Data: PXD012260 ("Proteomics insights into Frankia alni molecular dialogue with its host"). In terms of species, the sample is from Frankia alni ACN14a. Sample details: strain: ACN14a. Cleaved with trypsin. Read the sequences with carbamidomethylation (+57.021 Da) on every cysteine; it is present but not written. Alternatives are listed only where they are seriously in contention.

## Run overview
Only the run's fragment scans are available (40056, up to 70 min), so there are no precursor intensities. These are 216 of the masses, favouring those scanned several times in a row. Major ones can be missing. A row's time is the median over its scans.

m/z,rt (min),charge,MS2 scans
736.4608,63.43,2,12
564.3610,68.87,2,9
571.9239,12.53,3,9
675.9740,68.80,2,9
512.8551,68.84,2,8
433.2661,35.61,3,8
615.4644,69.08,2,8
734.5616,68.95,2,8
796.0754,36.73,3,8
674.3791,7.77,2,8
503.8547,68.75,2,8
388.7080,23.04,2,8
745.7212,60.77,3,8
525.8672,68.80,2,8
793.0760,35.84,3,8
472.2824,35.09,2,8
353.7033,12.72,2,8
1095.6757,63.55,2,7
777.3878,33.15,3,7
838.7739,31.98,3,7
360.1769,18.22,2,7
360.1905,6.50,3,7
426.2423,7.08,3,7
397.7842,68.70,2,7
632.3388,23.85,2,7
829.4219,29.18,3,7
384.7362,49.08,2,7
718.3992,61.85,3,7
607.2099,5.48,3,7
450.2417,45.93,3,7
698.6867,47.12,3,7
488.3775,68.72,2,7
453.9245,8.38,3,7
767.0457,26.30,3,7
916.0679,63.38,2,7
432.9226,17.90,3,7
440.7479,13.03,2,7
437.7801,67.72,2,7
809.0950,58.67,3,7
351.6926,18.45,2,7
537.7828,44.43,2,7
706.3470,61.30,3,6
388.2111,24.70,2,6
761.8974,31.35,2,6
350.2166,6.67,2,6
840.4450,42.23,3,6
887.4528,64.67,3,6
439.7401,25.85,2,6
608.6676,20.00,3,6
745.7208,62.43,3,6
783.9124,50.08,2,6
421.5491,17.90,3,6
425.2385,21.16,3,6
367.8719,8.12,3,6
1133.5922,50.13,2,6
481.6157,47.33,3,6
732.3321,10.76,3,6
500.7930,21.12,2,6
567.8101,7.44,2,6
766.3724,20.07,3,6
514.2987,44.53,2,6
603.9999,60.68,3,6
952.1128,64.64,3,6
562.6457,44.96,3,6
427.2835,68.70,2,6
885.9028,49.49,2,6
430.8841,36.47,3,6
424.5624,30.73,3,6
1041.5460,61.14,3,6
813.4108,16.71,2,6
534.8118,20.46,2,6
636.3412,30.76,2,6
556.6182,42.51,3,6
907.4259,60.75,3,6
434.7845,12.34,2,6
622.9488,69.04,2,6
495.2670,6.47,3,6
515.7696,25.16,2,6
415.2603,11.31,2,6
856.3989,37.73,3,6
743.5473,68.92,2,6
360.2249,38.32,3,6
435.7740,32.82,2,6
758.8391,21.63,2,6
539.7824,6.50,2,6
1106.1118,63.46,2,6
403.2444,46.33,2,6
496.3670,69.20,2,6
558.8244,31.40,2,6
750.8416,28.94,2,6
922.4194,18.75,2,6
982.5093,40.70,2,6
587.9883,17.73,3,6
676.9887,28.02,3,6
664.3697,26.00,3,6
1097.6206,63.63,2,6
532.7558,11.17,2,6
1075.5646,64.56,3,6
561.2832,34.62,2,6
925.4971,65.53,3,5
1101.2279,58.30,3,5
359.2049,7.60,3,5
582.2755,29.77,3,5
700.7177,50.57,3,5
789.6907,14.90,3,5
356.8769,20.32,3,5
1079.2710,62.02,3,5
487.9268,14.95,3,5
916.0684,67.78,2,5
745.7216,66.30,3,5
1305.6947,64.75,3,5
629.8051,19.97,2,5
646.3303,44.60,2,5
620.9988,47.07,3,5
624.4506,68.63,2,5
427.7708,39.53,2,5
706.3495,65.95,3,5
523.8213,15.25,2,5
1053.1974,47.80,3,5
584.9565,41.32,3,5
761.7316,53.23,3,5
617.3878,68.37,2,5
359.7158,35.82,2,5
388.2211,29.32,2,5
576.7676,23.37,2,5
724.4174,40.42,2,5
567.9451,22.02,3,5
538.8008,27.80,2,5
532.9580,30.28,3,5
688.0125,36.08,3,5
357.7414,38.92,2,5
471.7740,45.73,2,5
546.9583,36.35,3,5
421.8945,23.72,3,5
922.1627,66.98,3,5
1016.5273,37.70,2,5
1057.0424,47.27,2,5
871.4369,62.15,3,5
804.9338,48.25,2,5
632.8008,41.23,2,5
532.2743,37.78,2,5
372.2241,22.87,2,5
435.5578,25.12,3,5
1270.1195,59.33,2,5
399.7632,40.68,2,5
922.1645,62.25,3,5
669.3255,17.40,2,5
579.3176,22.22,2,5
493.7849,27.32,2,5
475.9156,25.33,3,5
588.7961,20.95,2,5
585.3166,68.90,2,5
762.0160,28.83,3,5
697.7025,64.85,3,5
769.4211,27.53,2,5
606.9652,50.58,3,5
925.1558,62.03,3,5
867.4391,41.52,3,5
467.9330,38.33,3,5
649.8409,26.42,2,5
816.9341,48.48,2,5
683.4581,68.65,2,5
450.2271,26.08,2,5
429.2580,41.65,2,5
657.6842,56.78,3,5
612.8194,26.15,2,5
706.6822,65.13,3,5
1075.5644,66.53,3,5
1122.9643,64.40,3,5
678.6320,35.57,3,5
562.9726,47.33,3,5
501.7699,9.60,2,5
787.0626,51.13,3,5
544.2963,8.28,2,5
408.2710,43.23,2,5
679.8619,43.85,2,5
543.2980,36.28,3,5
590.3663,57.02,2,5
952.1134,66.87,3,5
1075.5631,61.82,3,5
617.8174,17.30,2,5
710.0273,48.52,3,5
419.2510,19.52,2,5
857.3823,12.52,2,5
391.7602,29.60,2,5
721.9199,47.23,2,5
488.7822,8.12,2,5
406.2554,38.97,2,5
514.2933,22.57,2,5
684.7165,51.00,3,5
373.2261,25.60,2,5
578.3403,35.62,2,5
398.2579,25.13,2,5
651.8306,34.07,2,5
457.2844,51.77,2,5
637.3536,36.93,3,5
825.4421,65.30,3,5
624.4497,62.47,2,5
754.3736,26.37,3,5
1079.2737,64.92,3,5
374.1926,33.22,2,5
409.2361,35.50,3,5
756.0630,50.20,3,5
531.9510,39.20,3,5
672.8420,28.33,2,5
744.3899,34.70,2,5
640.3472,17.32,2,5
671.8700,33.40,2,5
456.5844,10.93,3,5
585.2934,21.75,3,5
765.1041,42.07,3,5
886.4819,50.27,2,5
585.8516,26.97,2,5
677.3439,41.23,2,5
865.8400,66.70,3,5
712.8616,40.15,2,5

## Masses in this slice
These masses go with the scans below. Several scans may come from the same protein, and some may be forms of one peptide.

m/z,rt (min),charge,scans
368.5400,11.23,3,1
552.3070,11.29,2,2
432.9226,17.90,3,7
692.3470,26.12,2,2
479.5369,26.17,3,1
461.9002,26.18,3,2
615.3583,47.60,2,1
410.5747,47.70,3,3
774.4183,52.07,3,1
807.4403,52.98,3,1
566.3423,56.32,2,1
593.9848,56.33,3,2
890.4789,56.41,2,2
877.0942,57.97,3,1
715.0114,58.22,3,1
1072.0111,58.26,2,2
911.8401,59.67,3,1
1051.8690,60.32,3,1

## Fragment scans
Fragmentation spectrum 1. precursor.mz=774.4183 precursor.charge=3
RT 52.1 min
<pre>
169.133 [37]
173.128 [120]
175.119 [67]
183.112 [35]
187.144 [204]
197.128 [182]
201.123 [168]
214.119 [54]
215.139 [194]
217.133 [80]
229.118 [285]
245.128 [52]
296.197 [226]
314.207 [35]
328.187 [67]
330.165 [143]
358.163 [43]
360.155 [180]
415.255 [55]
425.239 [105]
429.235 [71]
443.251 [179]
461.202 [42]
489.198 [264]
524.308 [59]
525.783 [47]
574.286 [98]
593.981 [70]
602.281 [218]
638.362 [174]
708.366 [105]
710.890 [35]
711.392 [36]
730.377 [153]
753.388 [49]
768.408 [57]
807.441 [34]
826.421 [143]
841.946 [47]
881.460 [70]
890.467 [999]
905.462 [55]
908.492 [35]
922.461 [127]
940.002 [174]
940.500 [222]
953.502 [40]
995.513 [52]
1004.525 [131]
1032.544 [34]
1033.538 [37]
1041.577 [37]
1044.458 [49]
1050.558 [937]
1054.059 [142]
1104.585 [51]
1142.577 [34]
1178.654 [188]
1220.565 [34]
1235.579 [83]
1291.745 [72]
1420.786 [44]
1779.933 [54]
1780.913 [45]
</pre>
Annotated peaks: y5 = 638.362, y6 = 753.388, y8 = 953.502, y9 = 1050.558, y9^2+ = 525.783, y10 = 1178.654, y11 = 1291.745, y12 = 1420.786, y12^2+ = 710.890, y13^2+ = 768.408, y14^2+ = 841.946, y15 = 1779.933, y15^2+ = 890.467, y16^2+ = 940.002, y17^2+ = 1004.525, y18^2+ = 1054.059, y19^2+ = 1104.585, b2 = 215.139, b3 = 314.207, b4 = 443.251, y9-H2O = 1032.544, y9-NH3 = 1033.538, y15-H2O^2+ = 881.460, y17-H2O^2+ = 995.513, b2-H2O = 197.128, b3-H2O = 296.197, b4-H2O = 425.239, b5-H2O = 524.308, a2 = 187.144, a4 = 415.255, internal-TV-CO = 173.128, internal-TV-H2O = 183.112, internal-TV = 201.123, internal-PF-CO = 217.133, internal-VE = 229.118, internal-PF = 245.128, internal-VEV = 328.187, internal-TVE = 330.165, internal-DEL = 358.163, internal-PFD = 360.155, internal-TVEV = 429.235, internal-PFDE = 489.198, internal-PFDEL = 602.281, internal-PFDELK = 730.377, y12^2+ iso1 = 711.392, y16^2+ iso1 = 940.500
Rank 1: LTVEVPFDELKPSLDATYRK
Conf.: 0.99
Could also be: n/a

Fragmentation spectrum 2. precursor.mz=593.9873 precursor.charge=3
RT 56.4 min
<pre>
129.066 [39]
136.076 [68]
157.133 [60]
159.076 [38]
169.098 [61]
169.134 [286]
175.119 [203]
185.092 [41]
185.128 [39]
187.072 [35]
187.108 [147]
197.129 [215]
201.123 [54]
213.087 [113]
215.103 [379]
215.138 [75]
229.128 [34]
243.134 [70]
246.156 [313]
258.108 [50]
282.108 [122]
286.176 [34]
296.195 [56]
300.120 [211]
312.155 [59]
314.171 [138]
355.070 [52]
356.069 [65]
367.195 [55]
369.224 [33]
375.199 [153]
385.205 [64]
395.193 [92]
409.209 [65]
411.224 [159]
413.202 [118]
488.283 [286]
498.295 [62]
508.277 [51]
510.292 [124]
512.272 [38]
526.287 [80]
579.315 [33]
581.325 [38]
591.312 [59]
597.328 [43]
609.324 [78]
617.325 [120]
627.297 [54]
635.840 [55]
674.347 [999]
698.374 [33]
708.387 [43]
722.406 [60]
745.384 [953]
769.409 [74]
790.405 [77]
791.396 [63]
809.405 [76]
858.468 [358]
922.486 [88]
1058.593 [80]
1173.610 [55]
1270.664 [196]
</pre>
Annotated peaks: y1 = 175.119, y2 = 246.156, y3 = 375.199, y4 = 488.283, y5 = 617.325, y6 = 674.347, y7 = 745.384, y8 = 858.468, y10 = 1058.593, y11 = 1173.610, y12 = 1270.664, y12^2+ = 635.840, b2 = 215.103, b3 = 314.171, b4 = 411.224, b5 = 510.292, b8 = 809.405, b9 = 922.486, y2-NH3 = 229.128, b8-H2O = 791.396, a2 = 187.108, a3 = 286.176, internal-AG = 129.066, internal-LA-CO = 157.133, internal-GE-CO = 159.076, internal-VP-CO = 169.134, internal-PD-CO = 185.092, internal-LA = 185.128, internal-GE = 187.072, internal-VP = 197.129, internal-SL = 201.123, internal-PD = 213.087, internal-EI-CO = 215.138, internal-EI = 243.134, internal-AGE = 258.108, internal-PDS-H2O = 282.108, internal-VPV = 296.195, internal-PDS = 300.120, internal-DVP = 312.155, internal-PVPD = 409.209, internal-PDSL = 413.202, internal-PDSLL = 526.287, internal-PDSLLA = 597.328, internal-PVPDSL = 609.324
Rank 1: VDVPVPDSLLAGEIEAR
Conf.: 0.99
Could also be: n/a

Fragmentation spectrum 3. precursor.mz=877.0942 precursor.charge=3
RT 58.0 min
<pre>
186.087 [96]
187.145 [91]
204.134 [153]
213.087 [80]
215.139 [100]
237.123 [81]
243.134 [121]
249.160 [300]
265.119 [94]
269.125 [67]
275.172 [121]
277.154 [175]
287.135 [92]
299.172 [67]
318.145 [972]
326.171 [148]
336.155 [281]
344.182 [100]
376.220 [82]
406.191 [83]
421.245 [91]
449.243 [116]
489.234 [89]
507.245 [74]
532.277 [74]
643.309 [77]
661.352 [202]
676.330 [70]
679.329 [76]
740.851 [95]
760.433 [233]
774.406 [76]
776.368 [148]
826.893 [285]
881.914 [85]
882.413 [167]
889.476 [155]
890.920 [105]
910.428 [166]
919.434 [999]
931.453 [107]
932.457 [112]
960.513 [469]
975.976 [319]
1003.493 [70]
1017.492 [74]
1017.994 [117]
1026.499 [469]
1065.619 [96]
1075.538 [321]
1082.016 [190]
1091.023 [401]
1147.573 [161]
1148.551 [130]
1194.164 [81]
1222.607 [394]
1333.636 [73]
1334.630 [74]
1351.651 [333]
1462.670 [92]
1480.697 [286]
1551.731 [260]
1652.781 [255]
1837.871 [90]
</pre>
Annotated peaks: y2 = 204.134, y3 = 275.172, y4 = 376.220, y7 = 760.433, y8 = 889.476, y9 = 960.513, y10 = 1075.538, y11 = 1222.607, y12 = 1351.651, y12^2+ = 676.330, y13 = 1480.697, y13^2+ = 740.851, y14 = 1551.731, y14^2+ = 776.368, y15 = 1652.781, y15^2+ = 826.893, y16^2+ = 890.920, y17 = 1837.871, y17^2+ = 919.434, y18^2+ = 975.976, y19^2+ = 1026.499, y20^2+ = 1091.023, y21^2+ = 1147.573, b3 = 336.155, b4 = 449.243, b6 = 679.329, y12-H2O = 1333.636, y12-NH3 = 1334.630, y16-H2O^2+ = 881.914, y16-NH3^2+ = 882.413, y17-H2O^2+ = 910.428, y19-H2O^2+ = 1017.492, y19-NH3^2+ = 1017.994, y20-H2O^2+ = 1082.016, b3-H2O = 318.145, b7-H2O = 774.406, a4 = 421.245, internal-GQ = 186.087, internal-TL-CO = 187.145, internal-TL = 215.139, internal-TY-CO = 237.123, internal-LE = 243.134, internal-YL-CO = 249.160, internal-TY = 265.119, internal-GQT-H2O = 269.125, internal-YL = 277.154, internal-GQT = 287.135, internal-LGQ = 299.172, internal-LET-H2O = 326.171, internal-LET = 344.182, internal-TYLE = 507.245
Rank 1: ATYLETLGQTAEEFDAEVRETAGK
Conf.: 0.99
Could also be: n/a

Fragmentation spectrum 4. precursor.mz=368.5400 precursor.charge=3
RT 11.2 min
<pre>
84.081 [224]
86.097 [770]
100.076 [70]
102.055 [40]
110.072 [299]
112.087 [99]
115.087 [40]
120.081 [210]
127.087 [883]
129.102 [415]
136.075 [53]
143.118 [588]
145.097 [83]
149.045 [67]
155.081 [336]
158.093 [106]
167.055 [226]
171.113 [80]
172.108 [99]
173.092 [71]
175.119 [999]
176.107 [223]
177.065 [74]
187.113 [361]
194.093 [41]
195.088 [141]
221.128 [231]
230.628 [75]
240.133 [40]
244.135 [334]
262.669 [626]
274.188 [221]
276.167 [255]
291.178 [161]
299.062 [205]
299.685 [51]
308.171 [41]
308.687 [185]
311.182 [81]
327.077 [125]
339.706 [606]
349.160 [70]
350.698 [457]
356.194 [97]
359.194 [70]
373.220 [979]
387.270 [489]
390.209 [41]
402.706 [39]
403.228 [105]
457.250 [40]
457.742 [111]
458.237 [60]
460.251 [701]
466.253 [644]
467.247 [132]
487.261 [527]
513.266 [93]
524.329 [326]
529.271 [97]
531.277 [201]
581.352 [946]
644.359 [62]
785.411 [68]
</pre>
Annotated peaks: y1 = 175.119, y2 = 276.167, y3 = 373.220, y3^2+ = 187.113, y4 = 460.251, y4^2+ = 230.628, b2 = 173.092, b5 = 531.277, b6 = 644.359, y1-NH3 = 158.093, y3-NH3 = 356.194, y7-H2O = 785.411, b2-H2O = 155.081, b5-H2O = 513.266, a2 = 145.097, internal-TKE = 359.194, imm(K-NH3) = 84.081, imm(L/I) = 86.097, imm(E) = 102.055, imm(R-NH3) = 112.087
Rank 1: ATKETLSPTR
Conf.: 0.99
Could also be: n/a

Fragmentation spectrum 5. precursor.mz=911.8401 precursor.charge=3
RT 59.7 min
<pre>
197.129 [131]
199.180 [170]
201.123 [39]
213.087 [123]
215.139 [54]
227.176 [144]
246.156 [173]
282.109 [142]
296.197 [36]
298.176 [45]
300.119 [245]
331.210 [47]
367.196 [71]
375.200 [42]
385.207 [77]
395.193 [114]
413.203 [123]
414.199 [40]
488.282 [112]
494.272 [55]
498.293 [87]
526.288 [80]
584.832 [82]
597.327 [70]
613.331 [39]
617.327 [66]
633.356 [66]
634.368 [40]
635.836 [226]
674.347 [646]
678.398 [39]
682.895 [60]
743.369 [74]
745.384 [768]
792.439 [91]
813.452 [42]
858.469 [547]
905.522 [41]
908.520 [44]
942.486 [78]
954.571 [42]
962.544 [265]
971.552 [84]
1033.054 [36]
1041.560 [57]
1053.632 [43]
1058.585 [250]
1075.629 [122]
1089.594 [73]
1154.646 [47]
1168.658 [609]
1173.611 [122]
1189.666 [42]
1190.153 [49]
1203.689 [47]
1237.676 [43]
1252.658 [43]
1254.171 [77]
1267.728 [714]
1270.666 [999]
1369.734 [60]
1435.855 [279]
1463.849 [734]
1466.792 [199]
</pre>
Relative to scan 2, the neutral mass is about 953.56 Da heavier. Recurring here: scan 2's y5, y6, y7, y8, y10, y11, y12 and y12^2+. Moved by the same mass: that scan's b2 to 1168.658 (b10 here), b3 to 1267.728 (b11 here), b5 to 1463.849 (b13 here).
Annotated peaks: y2 = 246.156, y3 = 375.200, y4 = 488.282, y5 = 617.327, y6 = 674.347, y7 = 745.384, y8 = 858.469, y9 = 971.552, y10 = 1058.585, y11 = 1173.611, y12 = 1270.666, y12^2+ = 635.836, y13 = 1369.734, y14 = 1466.792, y19^2+ = 1033.054, y20^2+ = 1089.594, y23^2+ = 1254.171, b2 = 227.176, b8 = 954.571, b9 = 1053.632, b10 = 1168.658, b10^2+ = 584.832, b11 = 1267.728, b11^2+ = 634.368, b12^2+ = 682.895, b13 = 1463.849, y10-NH3 = 1041.560, y12-H2O = 1252.658, a2 = 199.180, a13 = 1435.855, internal-VP = 197.129, internal-SL = 201.123, internal-PD = 213.087, internal-PDS-H2O = 282.109, internal-VPV = 296.197, internal-PDS = 300.119, internal-PDSL = 413.203, internal-PDSLL = 526.288, internal-PDSLLA = 597.327
Rank 1: LLESLLERVDVPVPDSLLAGEIEAR
Conf.: 0.99
Could also be: n/a
Probable co-eluting peptide: TITIGFQGVLSGDNQQLGLNALYGVR, 3+, precursor 912.16. Ions: b2 = 215.139, y3 = 331.210, y4 = 494.272, y6 = 678.398, y7 = 792.439, y8 = 905.522, y9 = 962.544, y10 = 1075.629, y11 = 1203.689

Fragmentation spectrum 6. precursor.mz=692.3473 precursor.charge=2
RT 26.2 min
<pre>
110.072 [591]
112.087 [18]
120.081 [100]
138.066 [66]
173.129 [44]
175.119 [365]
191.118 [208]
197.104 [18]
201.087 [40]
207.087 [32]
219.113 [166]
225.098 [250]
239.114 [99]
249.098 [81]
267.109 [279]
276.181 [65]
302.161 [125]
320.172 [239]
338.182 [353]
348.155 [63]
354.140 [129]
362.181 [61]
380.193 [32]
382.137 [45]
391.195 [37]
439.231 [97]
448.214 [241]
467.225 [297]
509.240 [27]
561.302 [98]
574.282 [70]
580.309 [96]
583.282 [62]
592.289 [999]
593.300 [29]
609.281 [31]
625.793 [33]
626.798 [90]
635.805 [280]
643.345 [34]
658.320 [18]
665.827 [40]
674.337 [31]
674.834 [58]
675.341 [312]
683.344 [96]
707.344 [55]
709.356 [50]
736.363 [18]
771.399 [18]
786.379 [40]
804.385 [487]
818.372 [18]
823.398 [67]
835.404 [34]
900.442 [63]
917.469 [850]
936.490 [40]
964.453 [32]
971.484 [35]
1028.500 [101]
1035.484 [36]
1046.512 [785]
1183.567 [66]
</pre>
Annotated peaks: y1 = 175.119, y3 = 391.195, y4 = 448.214, y5 = 561.302, y6 = 675.341, y7 = 804.385, y8 = 917.469, y9 = 1046.512, y10 = 1183.567, y10^2+ = 592.289, y11^2+ = 635.805, b3 = 338.182, b4 = 467.225, b5 = 580.309, b6 = 709.356, b7 = 823.398, b8 = 936.490, y6-NH3 = 658.320, y7-H2O = 786.379, y8-NH3 = 900.442, y9-H2O = 1028.500, y10-H2O^2+ = 583.282, y11-H2O^2+ = 626.798, b3-H2O = 320.172, a2 = 173.129, a4 = 439.231, precursor-H2O^2+ = 683.344, internal-SH-CO = 197.104, internal-SH-H2O = 207.087, internal-SH = 225.098, internal-HE-CO = 239.114, internal-HE-H2O = 249.098, internal-HE = 267.109, internal-SHE = 354.140, internal-HEL-H2O = 362.181, internal-HEL = 380.193, imm(H) = 110.072, imm(R-NH3) = 112.087
Rank 1: LSHELENIGTDR
Conf.: 0.99
Could also be: n/a

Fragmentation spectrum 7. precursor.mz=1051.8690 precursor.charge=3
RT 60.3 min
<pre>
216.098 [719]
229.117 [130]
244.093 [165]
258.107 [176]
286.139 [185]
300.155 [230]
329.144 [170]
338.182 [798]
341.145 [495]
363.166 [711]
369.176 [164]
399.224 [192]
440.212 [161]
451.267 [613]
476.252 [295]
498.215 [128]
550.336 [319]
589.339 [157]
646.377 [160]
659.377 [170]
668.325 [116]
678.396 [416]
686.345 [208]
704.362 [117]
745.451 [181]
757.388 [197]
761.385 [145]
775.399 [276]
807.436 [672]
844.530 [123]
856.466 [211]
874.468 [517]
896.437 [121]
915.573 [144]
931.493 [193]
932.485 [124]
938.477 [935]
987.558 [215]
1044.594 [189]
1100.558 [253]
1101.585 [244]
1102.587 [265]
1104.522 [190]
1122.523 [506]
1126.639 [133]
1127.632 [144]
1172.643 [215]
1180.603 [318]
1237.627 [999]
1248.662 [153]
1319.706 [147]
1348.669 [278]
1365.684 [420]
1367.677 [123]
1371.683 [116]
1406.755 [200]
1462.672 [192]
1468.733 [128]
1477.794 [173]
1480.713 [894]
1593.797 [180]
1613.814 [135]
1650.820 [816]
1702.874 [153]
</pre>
Annotated peaks: y2 = 338.182, y3 = 451.267, y4 = 550.336, y5 = 678.396, y6 = 807.436, y7 = 938.477, y9 = 1180.603, y10 = 1237.627, y11 = 1365.684, y12 = 1480.713, y13 = 1593.797, y14 = 1650.820, b2 = 216.098, b3 = 363.166, b4 = 476.252, b5 = 589.339, b6 = 704.362, b7 = 775.399, b8 = 874.468, b9 = 987.558, b10 = 1102.587, y11-NH3 = 1348.669, b7-H2O = 757.388, b13-H2O = 1371.683, internal-LD = 229.117, internal-DQ = 244.093, internal-EQ = 258.107, internal-DAV = 286.139, internal-LDA = 300.155, internal-LDAV = 399.224
Rank 1: SQFILDAVIDAESIGIDQGELMEQVIYR via the M+1 peak
Conf.: 0.99
Could also be: n/a

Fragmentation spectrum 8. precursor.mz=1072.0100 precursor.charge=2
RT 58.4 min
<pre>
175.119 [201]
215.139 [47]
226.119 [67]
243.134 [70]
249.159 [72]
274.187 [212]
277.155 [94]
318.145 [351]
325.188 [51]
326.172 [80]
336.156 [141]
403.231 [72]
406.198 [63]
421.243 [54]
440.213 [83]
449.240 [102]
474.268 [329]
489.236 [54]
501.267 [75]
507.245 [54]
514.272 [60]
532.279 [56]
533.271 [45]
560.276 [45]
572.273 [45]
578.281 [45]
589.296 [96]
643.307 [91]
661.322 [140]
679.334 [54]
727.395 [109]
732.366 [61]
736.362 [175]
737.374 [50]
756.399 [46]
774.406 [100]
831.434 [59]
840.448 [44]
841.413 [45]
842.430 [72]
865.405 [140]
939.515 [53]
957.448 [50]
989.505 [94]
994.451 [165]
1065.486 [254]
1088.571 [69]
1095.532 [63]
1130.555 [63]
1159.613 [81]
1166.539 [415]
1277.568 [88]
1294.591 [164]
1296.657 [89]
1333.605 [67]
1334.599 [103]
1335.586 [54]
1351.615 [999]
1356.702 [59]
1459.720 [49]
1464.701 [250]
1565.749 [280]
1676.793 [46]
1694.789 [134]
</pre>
Against scan 3, the neutral mass is about 486.26 Da lighter. The peaks in common include scan 3's b3, b4 and b6. Shifted by that mass: that scan's y8 to 403.231 (y3 here), y9 to 474.268 (y4 here), y10 to 589.296 (y5 here), y11 to 736.362 (y6 here), y12 to 865.405 (y7 here).
Annotated peaks: y1 = 175.119, y2 = 274.187, y3 = 403.231, y4 = 474.268, y5 = 589.296, y6 = 736.362, y7 = 865.405, y8 = 994.451, y9 = 1065.486, y10 = 1166.539, y11 = 1294.591, y12 = 1351.615, y13 = 1464.701, y14 = 1565.749, y15 = 1694.789, b3 = 336.156, b4 = 449.240, b5 = 578.281, b6 = 679.334, y5-NH3 = 572.273, y11-NH3 = 1277.568, y12-H2O = 1333.605, y12-NH3 = 1334.599, y15-H2O = 1676.793, b3-H2O = 318.145, b5-H2O = 560.276, b6-H2O = 661.322, b7-H2O = 774.406, b8-H2O = 831.434, a4 = 421.243, internal-TL = 215.139, internal-LE = 243.134, internal-YL-CO = 249.159, internal-YL = 277.155, internal-YLE = 406.198, internal-TYLE = 507.245
Rank 1: ATYLETLGQTAEEFDAEVR
Conf.: 0.99
Could also be: n/a

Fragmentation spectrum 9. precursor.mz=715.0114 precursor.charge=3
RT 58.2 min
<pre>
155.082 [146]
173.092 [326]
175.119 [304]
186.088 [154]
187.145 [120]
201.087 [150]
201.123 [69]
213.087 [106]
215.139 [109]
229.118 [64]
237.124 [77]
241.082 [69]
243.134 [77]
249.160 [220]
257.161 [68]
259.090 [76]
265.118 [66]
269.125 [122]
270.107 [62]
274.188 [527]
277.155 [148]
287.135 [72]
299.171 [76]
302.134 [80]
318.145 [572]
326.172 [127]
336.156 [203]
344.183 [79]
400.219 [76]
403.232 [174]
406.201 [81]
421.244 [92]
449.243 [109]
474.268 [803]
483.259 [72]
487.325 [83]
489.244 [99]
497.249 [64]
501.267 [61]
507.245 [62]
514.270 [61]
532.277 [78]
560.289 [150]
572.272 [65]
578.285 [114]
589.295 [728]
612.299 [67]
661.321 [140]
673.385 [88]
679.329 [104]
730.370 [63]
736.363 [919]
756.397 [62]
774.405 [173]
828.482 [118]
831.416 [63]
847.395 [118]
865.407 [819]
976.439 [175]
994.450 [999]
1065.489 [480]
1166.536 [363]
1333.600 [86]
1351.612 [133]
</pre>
The same neutral mass as scan 8, in a different charge state and at about the same time. Recurring here: scan 8's y4, y5, y6, y7, y8, y9, y10 and y12.
Annotated peaks: y1 = 175.119, y2 = 274.188, y3 = 403.232, y4 = 474.268, y5 = 589.295, y6 = 736.363, y7 = 865.407, y8 = 994.450, y9 = 1065.489, y10 = 1166.536, y12 = 1351.612, b2 = 173.092, b3 = 336.156, b4 = 449.243, b5 = 578.285, b6 = 679.329, y2-NH3 = 257.161, y5-NH3 = 572.272, y7-H2O = 847.395, y8-H2O = 976.439, y12-H2O = 1333.600, b2-H2O = 155.082, b3-H2O = 318.145, b6-H2O = 661.321, b7-H2O = 774.405, a4 = 421.244, internal-GQ = 186.088, internal-TL-CO = 187.145, internal-AE = 201.087, internal-EV-CO = 201.123, internal-TL = 215.139, internal-EV = 229.118, internal-TY-CO = 237.124, internal-LE = 243.134, internal-YL-CO = 249.160, internal-TY = 265.118, internal-GQT-H2O = 269.125, internal-YL = 277.155, internal-GQT = 287.135, internal-LGQ = 299.171, internal-TAE = 302.134, internal-LET-H2O = 326.172, internal-LET = 344.183, internal-TLGQ = 400.219, internal-YLE = 406.201, internal-TYLE = 507.245
Rank 1: ATYLETLGQTAEEFDAEVR
Conf.: 0.99
Could also be: n/a

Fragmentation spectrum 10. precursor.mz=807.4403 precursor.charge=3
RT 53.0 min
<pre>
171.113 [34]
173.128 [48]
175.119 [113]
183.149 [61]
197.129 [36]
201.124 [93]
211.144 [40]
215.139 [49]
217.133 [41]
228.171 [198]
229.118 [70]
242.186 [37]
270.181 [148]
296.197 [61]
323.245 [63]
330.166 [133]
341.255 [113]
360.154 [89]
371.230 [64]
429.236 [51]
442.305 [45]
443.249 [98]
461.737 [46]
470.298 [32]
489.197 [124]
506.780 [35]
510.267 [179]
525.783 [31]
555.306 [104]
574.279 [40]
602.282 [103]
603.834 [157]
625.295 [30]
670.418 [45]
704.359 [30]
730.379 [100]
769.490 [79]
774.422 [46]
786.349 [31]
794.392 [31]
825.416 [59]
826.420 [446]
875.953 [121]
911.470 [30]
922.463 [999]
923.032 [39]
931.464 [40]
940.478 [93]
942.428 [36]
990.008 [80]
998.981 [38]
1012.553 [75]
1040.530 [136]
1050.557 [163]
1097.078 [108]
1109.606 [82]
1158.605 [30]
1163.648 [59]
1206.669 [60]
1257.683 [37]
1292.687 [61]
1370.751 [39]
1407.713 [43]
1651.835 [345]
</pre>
Annotated peaks: y1 = 175.119, y4 = 510.267, y5 = 625.295, y7 = 825.416, y8 = 922.463, y8^2+ = 461.737, y9 = 1050.557, y9^2+ = 525.783, y10 = 1163.648, y11 = 1292.687, y12 = 1407.713, y12^2+ = 704.359, y14 = 1651.835, y14^2+ = 826.420, y15^2+ = 875.953, y16^2+ = 940.478, y17^2+ = 990.008, y18^2+ = 1040.530, y19^2+ = 1097.078, y20^3+ = 774.422, b2 = 228.171, b3 = 341.255, b4 = 442.305, b6 = 670.418, b7 = 769.490, b11 = 1257.683, b12 = 1370.751, y16-H2O^2+ = 931.464, b2-NH3 = 211.144, b3-H2O = 323.245, internal-TV-CO = 173.128, internal-VP = 197.129, internal-TV = 201.124, internal-LT = 215.139, internal-VE = 229.118, internal-KL = 242.186, internal-TVE = 330.166, internal-PFD = 360.154, internal-ELK = 371.230, internal-TVEV = 429.236, internal-LTVE = 443.249, internal-PFDE = 489.197, internal-PFDEL = 602.282, internal-PFDELK = 730.379
Rank 1: VKLTVEVPFDELKPSLDATYR
Conf.: 0.99
Could also be: n/a

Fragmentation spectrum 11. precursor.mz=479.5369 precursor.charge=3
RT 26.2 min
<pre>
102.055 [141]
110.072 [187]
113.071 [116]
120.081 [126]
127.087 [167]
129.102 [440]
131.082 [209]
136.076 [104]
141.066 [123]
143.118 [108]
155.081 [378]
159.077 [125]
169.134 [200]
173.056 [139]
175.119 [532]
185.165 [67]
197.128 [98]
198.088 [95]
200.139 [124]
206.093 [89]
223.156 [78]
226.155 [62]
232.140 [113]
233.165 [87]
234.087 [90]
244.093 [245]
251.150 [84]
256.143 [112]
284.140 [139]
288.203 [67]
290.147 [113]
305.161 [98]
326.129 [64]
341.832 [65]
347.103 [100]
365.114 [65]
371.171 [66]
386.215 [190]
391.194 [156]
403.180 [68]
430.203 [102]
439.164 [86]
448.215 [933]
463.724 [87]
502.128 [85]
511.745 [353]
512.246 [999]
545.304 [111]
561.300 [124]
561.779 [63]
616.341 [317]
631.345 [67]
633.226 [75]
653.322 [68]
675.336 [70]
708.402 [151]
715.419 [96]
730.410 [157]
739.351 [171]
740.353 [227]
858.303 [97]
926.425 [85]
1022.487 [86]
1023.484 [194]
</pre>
Relative to scan 6, the neutral mass is about 52.91 Da heavier. Recurring here: scan 6's y1, y3, y4, y5 and y6. Moved by the same mass: scan 6's b5 to 633.226.
Annotated peaks: y1 = 175.119, y2 = 290.147, y3 = 391.194, y4 = 448.215, y5 = 561.300, y6 = 675.336, b5 = 633.226, y4-H2O = 430.203, b4-H2O = 502.128, b7-H2O = 858.303, imm(E) = 102.055, imm(H) = 110.072
Rank 1: LSHELENIGTDR with an iron(III) ion in place of three protons (+52.911 Da); the site is not settled
Conf.: 0.90
Could also be: n/a

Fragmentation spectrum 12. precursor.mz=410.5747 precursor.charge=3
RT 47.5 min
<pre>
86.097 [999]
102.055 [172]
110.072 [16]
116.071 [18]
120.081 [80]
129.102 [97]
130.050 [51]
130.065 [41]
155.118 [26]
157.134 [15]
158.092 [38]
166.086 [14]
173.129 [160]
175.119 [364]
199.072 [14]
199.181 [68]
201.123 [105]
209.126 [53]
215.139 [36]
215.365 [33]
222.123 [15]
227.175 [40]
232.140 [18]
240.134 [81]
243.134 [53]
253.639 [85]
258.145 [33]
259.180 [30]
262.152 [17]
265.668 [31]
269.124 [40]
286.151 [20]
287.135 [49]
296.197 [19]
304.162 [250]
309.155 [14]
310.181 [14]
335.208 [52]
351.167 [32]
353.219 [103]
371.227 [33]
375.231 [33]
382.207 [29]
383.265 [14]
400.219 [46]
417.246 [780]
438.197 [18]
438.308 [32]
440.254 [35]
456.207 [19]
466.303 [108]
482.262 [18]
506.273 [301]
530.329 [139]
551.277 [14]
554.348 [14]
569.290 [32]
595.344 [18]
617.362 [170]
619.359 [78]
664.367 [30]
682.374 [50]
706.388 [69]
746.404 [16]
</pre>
Annotated peaks: y1 = 175.119, y2 = 304.162, y3 = 417.246, y3^2+ = 209.126, y4 = 530.329, y4^2+ = 265.668, y5 = 617.362, y6 = 746.404, b2 = 258.145, b3 = 371.227, y1-NH3 = 158.092, y2-H2O = 286.151, y2-NH3 = 287.135, y3-NH3 = 400.219, b2-H2O = 240.134, b3-H2O = 353.219, b4-H2O = 466.303, b5-H2O = 595.344, b6-H2O = 682.374, a1 = 102.055, internal-SL-CO = 173.129, internal-LL-CO = 199.181, internal-SL = 201.123, internal-LE-CO = 215.139, internal-LL = 227.175, internal-LE = 243.134, imm(L/I) = 86.097
Rank 1: EKLLESLLER
Conf.: 0.99
Could also be: n/a

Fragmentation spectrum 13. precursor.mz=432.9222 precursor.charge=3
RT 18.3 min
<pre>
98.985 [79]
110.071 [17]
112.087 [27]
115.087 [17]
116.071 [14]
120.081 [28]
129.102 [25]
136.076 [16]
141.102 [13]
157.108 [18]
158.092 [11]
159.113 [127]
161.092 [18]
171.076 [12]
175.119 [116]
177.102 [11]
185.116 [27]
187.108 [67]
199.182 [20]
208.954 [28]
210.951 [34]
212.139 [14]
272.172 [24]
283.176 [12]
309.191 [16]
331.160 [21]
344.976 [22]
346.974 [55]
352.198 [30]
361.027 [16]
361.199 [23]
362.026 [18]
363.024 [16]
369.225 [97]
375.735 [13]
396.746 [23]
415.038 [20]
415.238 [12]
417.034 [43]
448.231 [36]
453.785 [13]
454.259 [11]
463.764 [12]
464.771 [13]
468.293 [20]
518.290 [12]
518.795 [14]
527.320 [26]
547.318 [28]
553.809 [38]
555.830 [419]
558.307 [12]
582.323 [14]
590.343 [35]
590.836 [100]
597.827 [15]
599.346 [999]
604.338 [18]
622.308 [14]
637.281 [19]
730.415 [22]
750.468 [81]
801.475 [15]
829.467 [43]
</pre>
Annotated peaks: y1 = 175.119, y2 = 272.172, y3 = 369.225, y3^2+ = 185.116, y4 = 468.293, y7 = 750.468, y7^2+ = 375.735, y8^2+ = 453.785, y9^2+ = 527.320, y10^2+ = 555.830, y11^2+ = 599.346, b2 = 187.108, b8 = 829.467, b8^2+ = 415.238, b9^2+ = 464.771, y1-H2O = 157.108, y1-NH3 = 158.092, y3-NH3 = 352.198, y10-NH3^2+ = 547.318, y11-H2O^2+ = 590.343, y11-NH3^2+ = 590.836, a2 = 159.113, a8 = 801.475, internal-PGK = 283.176, internal-GFR = 361.199, internal-SGFR = 448.231, imm(R-NH3) = 112.087, imm(F) = 120.081
Rank 1: VSGFRPGKVPPR
Conf.: 0.99
Could also be: n/a

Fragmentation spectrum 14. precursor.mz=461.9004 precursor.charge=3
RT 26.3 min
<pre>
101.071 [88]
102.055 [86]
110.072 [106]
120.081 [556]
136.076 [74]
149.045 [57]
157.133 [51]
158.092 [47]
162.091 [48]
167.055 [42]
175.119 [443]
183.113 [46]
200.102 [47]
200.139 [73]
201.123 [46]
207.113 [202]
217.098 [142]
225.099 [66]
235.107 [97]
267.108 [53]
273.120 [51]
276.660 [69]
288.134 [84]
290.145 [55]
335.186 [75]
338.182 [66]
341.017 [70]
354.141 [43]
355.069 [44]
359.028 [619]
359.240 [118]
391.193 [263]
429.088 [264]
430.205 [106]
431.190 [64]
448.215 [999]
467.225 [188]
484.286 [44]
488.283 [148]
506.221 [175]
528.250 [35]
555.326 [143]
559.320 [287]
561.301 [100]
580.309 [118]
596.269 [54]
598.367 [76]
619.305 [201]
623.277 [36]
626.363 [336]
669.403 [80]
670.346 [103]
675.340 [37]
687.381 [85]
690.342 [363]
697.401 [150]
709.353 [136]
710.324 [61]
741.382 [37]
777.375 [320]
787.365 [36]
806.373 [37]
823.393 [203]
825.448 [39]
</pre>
The same neutral mass as scan 6, in a different charge state and at about the same time. Shared peaks include that scan's b5, b6, b7, y1, y3, y4, y5 and y6.
Annotated peaks: y1 = 175.119, y2 = 290.145, y3 = 391.193, y4 = 448.215, y5 = 561.301, y6 = 675.340, b2 = 201.123, b3 = 338.182, b4 = 467.225, b5 = 580.309, b6 = 709.353, b7 = 823.393, y1-NH3 = 158.092, y2-NH3 = 273.120, y4-H2O = 430.205, y4-NH3 = 431.190, y7-NH3 = 787.365, b2-H2O = 183.113, b7-NH3 = 806.373, internal-SHE = 354.141, imm(E) = 102.055, imm(H) = 110.072
Rank 1: LSHELENIGTDR
Conf.: 0.99
Could also be: n/a
Probable co-eluting peptide: VRVEAAAQAEALR, 3+, precursor 461.93. Ions: y3 = 359.240, b4 = 484.286, y4 = 488.283, b5 = 555.326, y5 = 559.320, b6 = 626.363, y6 = 687.381, b7 = 697.401

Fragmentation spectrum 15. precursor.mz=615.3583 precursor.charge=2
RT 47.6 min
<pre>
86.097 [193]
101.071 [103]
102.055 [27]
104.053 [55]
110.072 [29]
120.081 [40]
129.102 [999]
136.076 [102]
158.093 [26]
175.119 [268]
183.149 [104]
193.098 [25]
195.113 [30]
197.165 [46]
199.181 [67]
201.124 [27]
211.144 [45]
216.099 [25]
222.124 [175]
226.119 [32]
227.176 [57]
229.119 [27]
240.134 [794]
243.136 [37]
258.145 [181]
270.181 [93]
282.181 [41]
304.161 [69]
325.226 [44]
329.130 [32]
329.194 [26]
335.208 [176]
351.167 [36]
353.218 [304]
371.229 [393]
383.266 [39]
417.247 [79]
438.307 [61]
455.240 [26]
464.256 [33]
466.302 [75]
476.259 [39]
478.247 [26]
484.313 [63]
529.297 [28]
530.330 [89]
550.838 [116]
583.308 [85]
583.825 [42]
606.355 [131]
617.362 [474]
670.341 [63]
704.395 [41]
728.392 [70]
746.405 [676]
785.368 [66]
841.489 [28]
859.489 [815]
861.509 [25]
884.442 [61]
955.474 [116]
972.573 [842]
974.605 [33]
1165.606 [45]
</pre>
Same neutral mass as scan 12, at another charge and at about the same time. The peaks in common include that scan's b2, b3, y1, y2, y3, y4, y5 and y6.
Annotated peaks: y1 = 175.119, y2 = 304.161, y3 = 417.247, y4 = 530.330, y5 = 617.362, y6 = 746.405, y7 = 859.489, y8 = 972.573, y9^2+ = 550.838, b2 = 258.145, b3 = 371.229, b4 = 484.313, y1-NH3 = 158.093, y6-H2O = 728.392, b2-H2O = 240.134, b3-H2O = 353.218, b4-H2O = 466.302, a1 = 102.055, precursor-H2O^2+ = 606.355, internal-LL-CO = 199.181, internal-SL = 201.124, internal-LL = 227.176, internal-LE = 243.136, imm(L/I) = 86.097
Rank 1: EKLLESLLER
Conf.: 0.99
Could also be: n/a

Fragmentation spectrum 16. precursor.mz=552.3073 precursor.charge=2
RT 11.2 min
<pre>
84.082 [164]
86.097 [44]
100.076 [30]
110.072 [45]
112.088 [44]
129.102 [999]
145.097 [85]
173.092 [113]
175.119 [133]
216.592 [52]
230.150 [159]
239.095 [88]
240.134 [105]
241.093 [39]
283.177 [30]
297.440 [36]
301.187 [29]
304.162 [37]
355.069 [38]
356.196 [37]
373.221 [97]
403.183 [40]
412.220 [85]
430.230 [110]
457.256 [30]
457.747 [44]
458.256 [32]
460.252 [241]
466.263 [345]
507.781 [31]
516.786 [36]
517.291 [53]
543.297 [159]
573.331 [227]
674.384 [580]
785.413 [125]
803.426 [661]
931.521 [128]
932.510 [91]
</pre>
Same neutral mass as scan 4, in a different charge state and at about the same time. The peaks in common include scan 4's b2, y1, y3 and y4.
Annotated peaks: y1 = 175.119, y3 = 373.221, y4 = 460.252, y5 = 573.331, y6 = 674.384, y7 = 803.426, y8 = 931.521, y8^2+ = 466.263, y9^2+ = 516.786, b2 = 173.092, b3 = 301.187, b4 = 430.230, y3-NH3 = 356.196, y7-H2O = 785.413, y8-H2O^2+ = 457.256, y8-NH3^2+ = 457.747, y9-H2O^2+ = 507.781, b3-H2O = 283.177, b4-H2O = 412.220, a2 = 145.097, precursor-H2O^2+ = 543.297, internal-TK = 230.150, imm(K-NH3) = 84.082, imm(L/I) = 86.097, imm(R-NH3) = 112.088
Rank 1: ATKETLSPTR
Conf.: 0.99
Could also be: n/a

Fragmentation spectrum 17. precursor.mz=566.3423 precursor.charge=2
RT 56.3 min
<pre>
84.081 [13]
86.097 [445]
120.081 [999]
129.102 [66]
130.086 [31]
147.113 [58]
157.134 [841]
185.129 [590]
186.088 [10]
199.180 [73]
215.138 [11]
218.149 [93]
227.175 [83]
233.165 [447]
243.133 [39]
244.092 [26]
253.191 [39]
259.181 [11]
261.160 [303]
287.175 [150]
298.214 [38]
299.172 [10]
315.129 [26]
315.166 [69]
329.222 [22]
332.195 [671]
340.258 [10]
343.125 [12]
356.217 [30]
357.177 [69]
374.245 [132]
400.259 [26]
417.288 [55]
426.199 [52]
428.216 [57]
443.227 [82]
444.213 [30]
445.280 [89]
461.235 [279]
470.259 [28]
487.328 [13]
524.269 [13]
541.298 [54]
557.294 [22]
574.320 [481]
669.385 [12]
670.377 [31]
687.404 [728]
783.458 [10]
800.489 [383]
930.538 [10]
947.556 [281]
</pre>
Annotated peaks: y1 = 147.113, y2 = 218.149, y4 = 461.235, y5 = 574.320, y6 = 687.404, y8 = 947.556, b2 = 185.129, b3 = 332.195, b4 = 445.280, b7 = 800.489, y1-H2O = 129.102, y1-NH3 = 130.086, y3-NH3 = 315.166, y4-H2O = 443.227, y4-NH3 = 444.213, y5-NH3 = 557.294, y6-NH3 = 670.377, y7-NH3 = 783.458, y8-NH3 = 930.538, a2 = 157.134, a4 = 417.288, internal-NA = 186.088, internal-LL-CO = 199.180, internal-LE-CO = 215.138, internal-LL = 227.175, internal-LF-CO = 233.165, internal-LE = 243.133, internal-EN = 244.092, internal-LF = 261.160, internal-ENA = 315.129, internal-LLL = 340.258, internal-LLE = 356.217, internal-LEN = 357.177, internal-LFL = 374.245, internal-LENA = 428.216, internal-LLEN = 470.259, internal-LFLL = 487.328, imm(K-NH3) = 84.081, imm(L/I) = 86.097, imm(F) = 120.081
Rank 1: ALFLLLENAK
Conf.: 0.99
Could also be: n/a

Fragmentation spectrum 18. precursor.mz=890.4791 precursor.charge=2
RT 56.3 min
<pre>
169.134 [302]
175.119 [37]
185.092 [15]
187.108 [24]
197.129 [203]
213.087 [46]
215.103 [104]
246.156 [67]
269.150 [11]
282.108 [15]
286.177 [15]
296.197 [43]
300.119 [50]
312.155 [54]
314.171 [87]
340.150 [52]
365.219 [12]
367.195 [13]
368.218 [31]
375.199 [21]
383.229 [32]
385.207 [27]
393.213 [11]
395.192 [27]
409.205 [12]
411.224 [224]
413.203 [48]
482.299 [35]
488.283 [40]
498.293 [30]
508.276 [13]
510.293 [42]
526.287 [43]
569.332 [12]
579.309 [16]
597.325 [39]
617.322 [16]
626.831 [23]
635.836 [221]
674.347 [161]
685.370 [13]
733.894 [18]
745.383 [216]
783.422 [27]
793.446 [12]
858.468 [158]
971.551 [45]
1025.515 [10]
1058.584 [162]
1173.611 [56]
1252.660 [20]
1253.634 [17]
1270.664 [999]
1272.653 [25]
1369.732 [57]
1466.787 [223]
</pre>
The same neutral mass as scan 2, in a different charge state and at about the same time. The peaks in common include scan 2's y5, y6, y7, y8, y10, y11, y12 and y12^2+.
Annotated peaks: y1 = 175.119, y2 = 246.156, y3 = 375.199, y4 = 488.283, y5 = 617.322, y6 = 674.347, y7 = 745.383, y8 = 858.468, y9 = 971.551, y10 = 1058.584, y11 = 1173.611, y12 = 1270.664, y12^2+ = 635.836, y13 = 1369.732, y13^2+ = 685.370, y14 = 1466.787, y14^2+ = 733.894, b2 = 215.103, b3 = 314.171, b4 = 411.224, b5 = 510.293, y12-H2O = 1252.660, y12-NH3 = 1253.634, y12-H2O^2+ = 626.831, b4-H2O = 393.213, a2 = 187.108, a3 = 286.177, a4 = 383.229, a5 = 482.299, internal-VP-CO = 169.134, internal-PD-CO = 185.092, internal-VP = 197.129, internal-PD = 213.087, internal-PDS-H2O = 282.108, internal-VPV = 296.197, internal-PDS = 300.119, internal-DVP = 312.155, internal-PVPD = 409.205, internal-PDSL = 413.203, internal-PDSLL = 526.287, internal-PDSLLA = 597.325
Rank 1: VDVPVPDSLLAGEIEAR
Conf.: 0.99
Could also be: n/a

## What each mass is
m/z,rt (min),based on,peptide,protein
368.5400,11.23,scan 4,ATKETLSPTR,tig
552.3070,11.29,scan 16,ATKETLSPTR,tig
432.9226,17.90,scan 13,VSGFRPGKVPPR,tig
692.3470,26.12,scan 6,LSHELENIGTDR,tig
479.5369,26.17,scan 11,"LSHELENIGTDR and an iron(III) ion in place of three protons (+52.911 Da), position not fixed by the fragments",tig
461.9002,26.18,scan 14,LSHELENIGTDR,tig
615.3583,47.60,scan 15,EKLLESLLER,tig
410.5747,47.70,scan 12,EKLLESLLER,tig
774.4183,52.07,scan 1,LTVEVPFDELKPSLDATYRK,tig
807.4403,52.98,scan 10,VKLTVEVPFDELKPSLDATYR,tig
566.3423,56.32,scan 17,ALFLLLENAK,tig
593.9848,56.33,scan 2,VDVPVPDSLLAGEIEAR,tig
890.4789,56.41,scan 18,VDVPVPDSLLAGEIEAR,tig
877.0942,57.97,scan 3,ATYLETLGQTAEEFDAEVRETAGK,tig
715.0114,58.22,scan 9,ATYLETLGQTAEEFDAEVR,tig
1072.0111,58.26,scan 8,ATYLETLGQTAEEFDAEVR,tig
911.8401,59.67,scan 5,LLESLLERVDVPVPDSLLAGEIEAR,tig
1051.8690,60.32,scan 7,SQFILDAVIDAESIGIDQGELMEQVIYR via the M+1 peak,tig

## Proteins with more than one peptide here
- Scans 1, 2, 3, 4, 5, 6, 7, 8, 9, 10, 11, 12, 13, 14, 15, 16, 17 and 18: 12 peptides of Trigger factor (tig, Q0RPH4). These scans cover residues 3-34, 41-52, 284-310, 314-349, 353-380 and 413-422 of its 493 residues.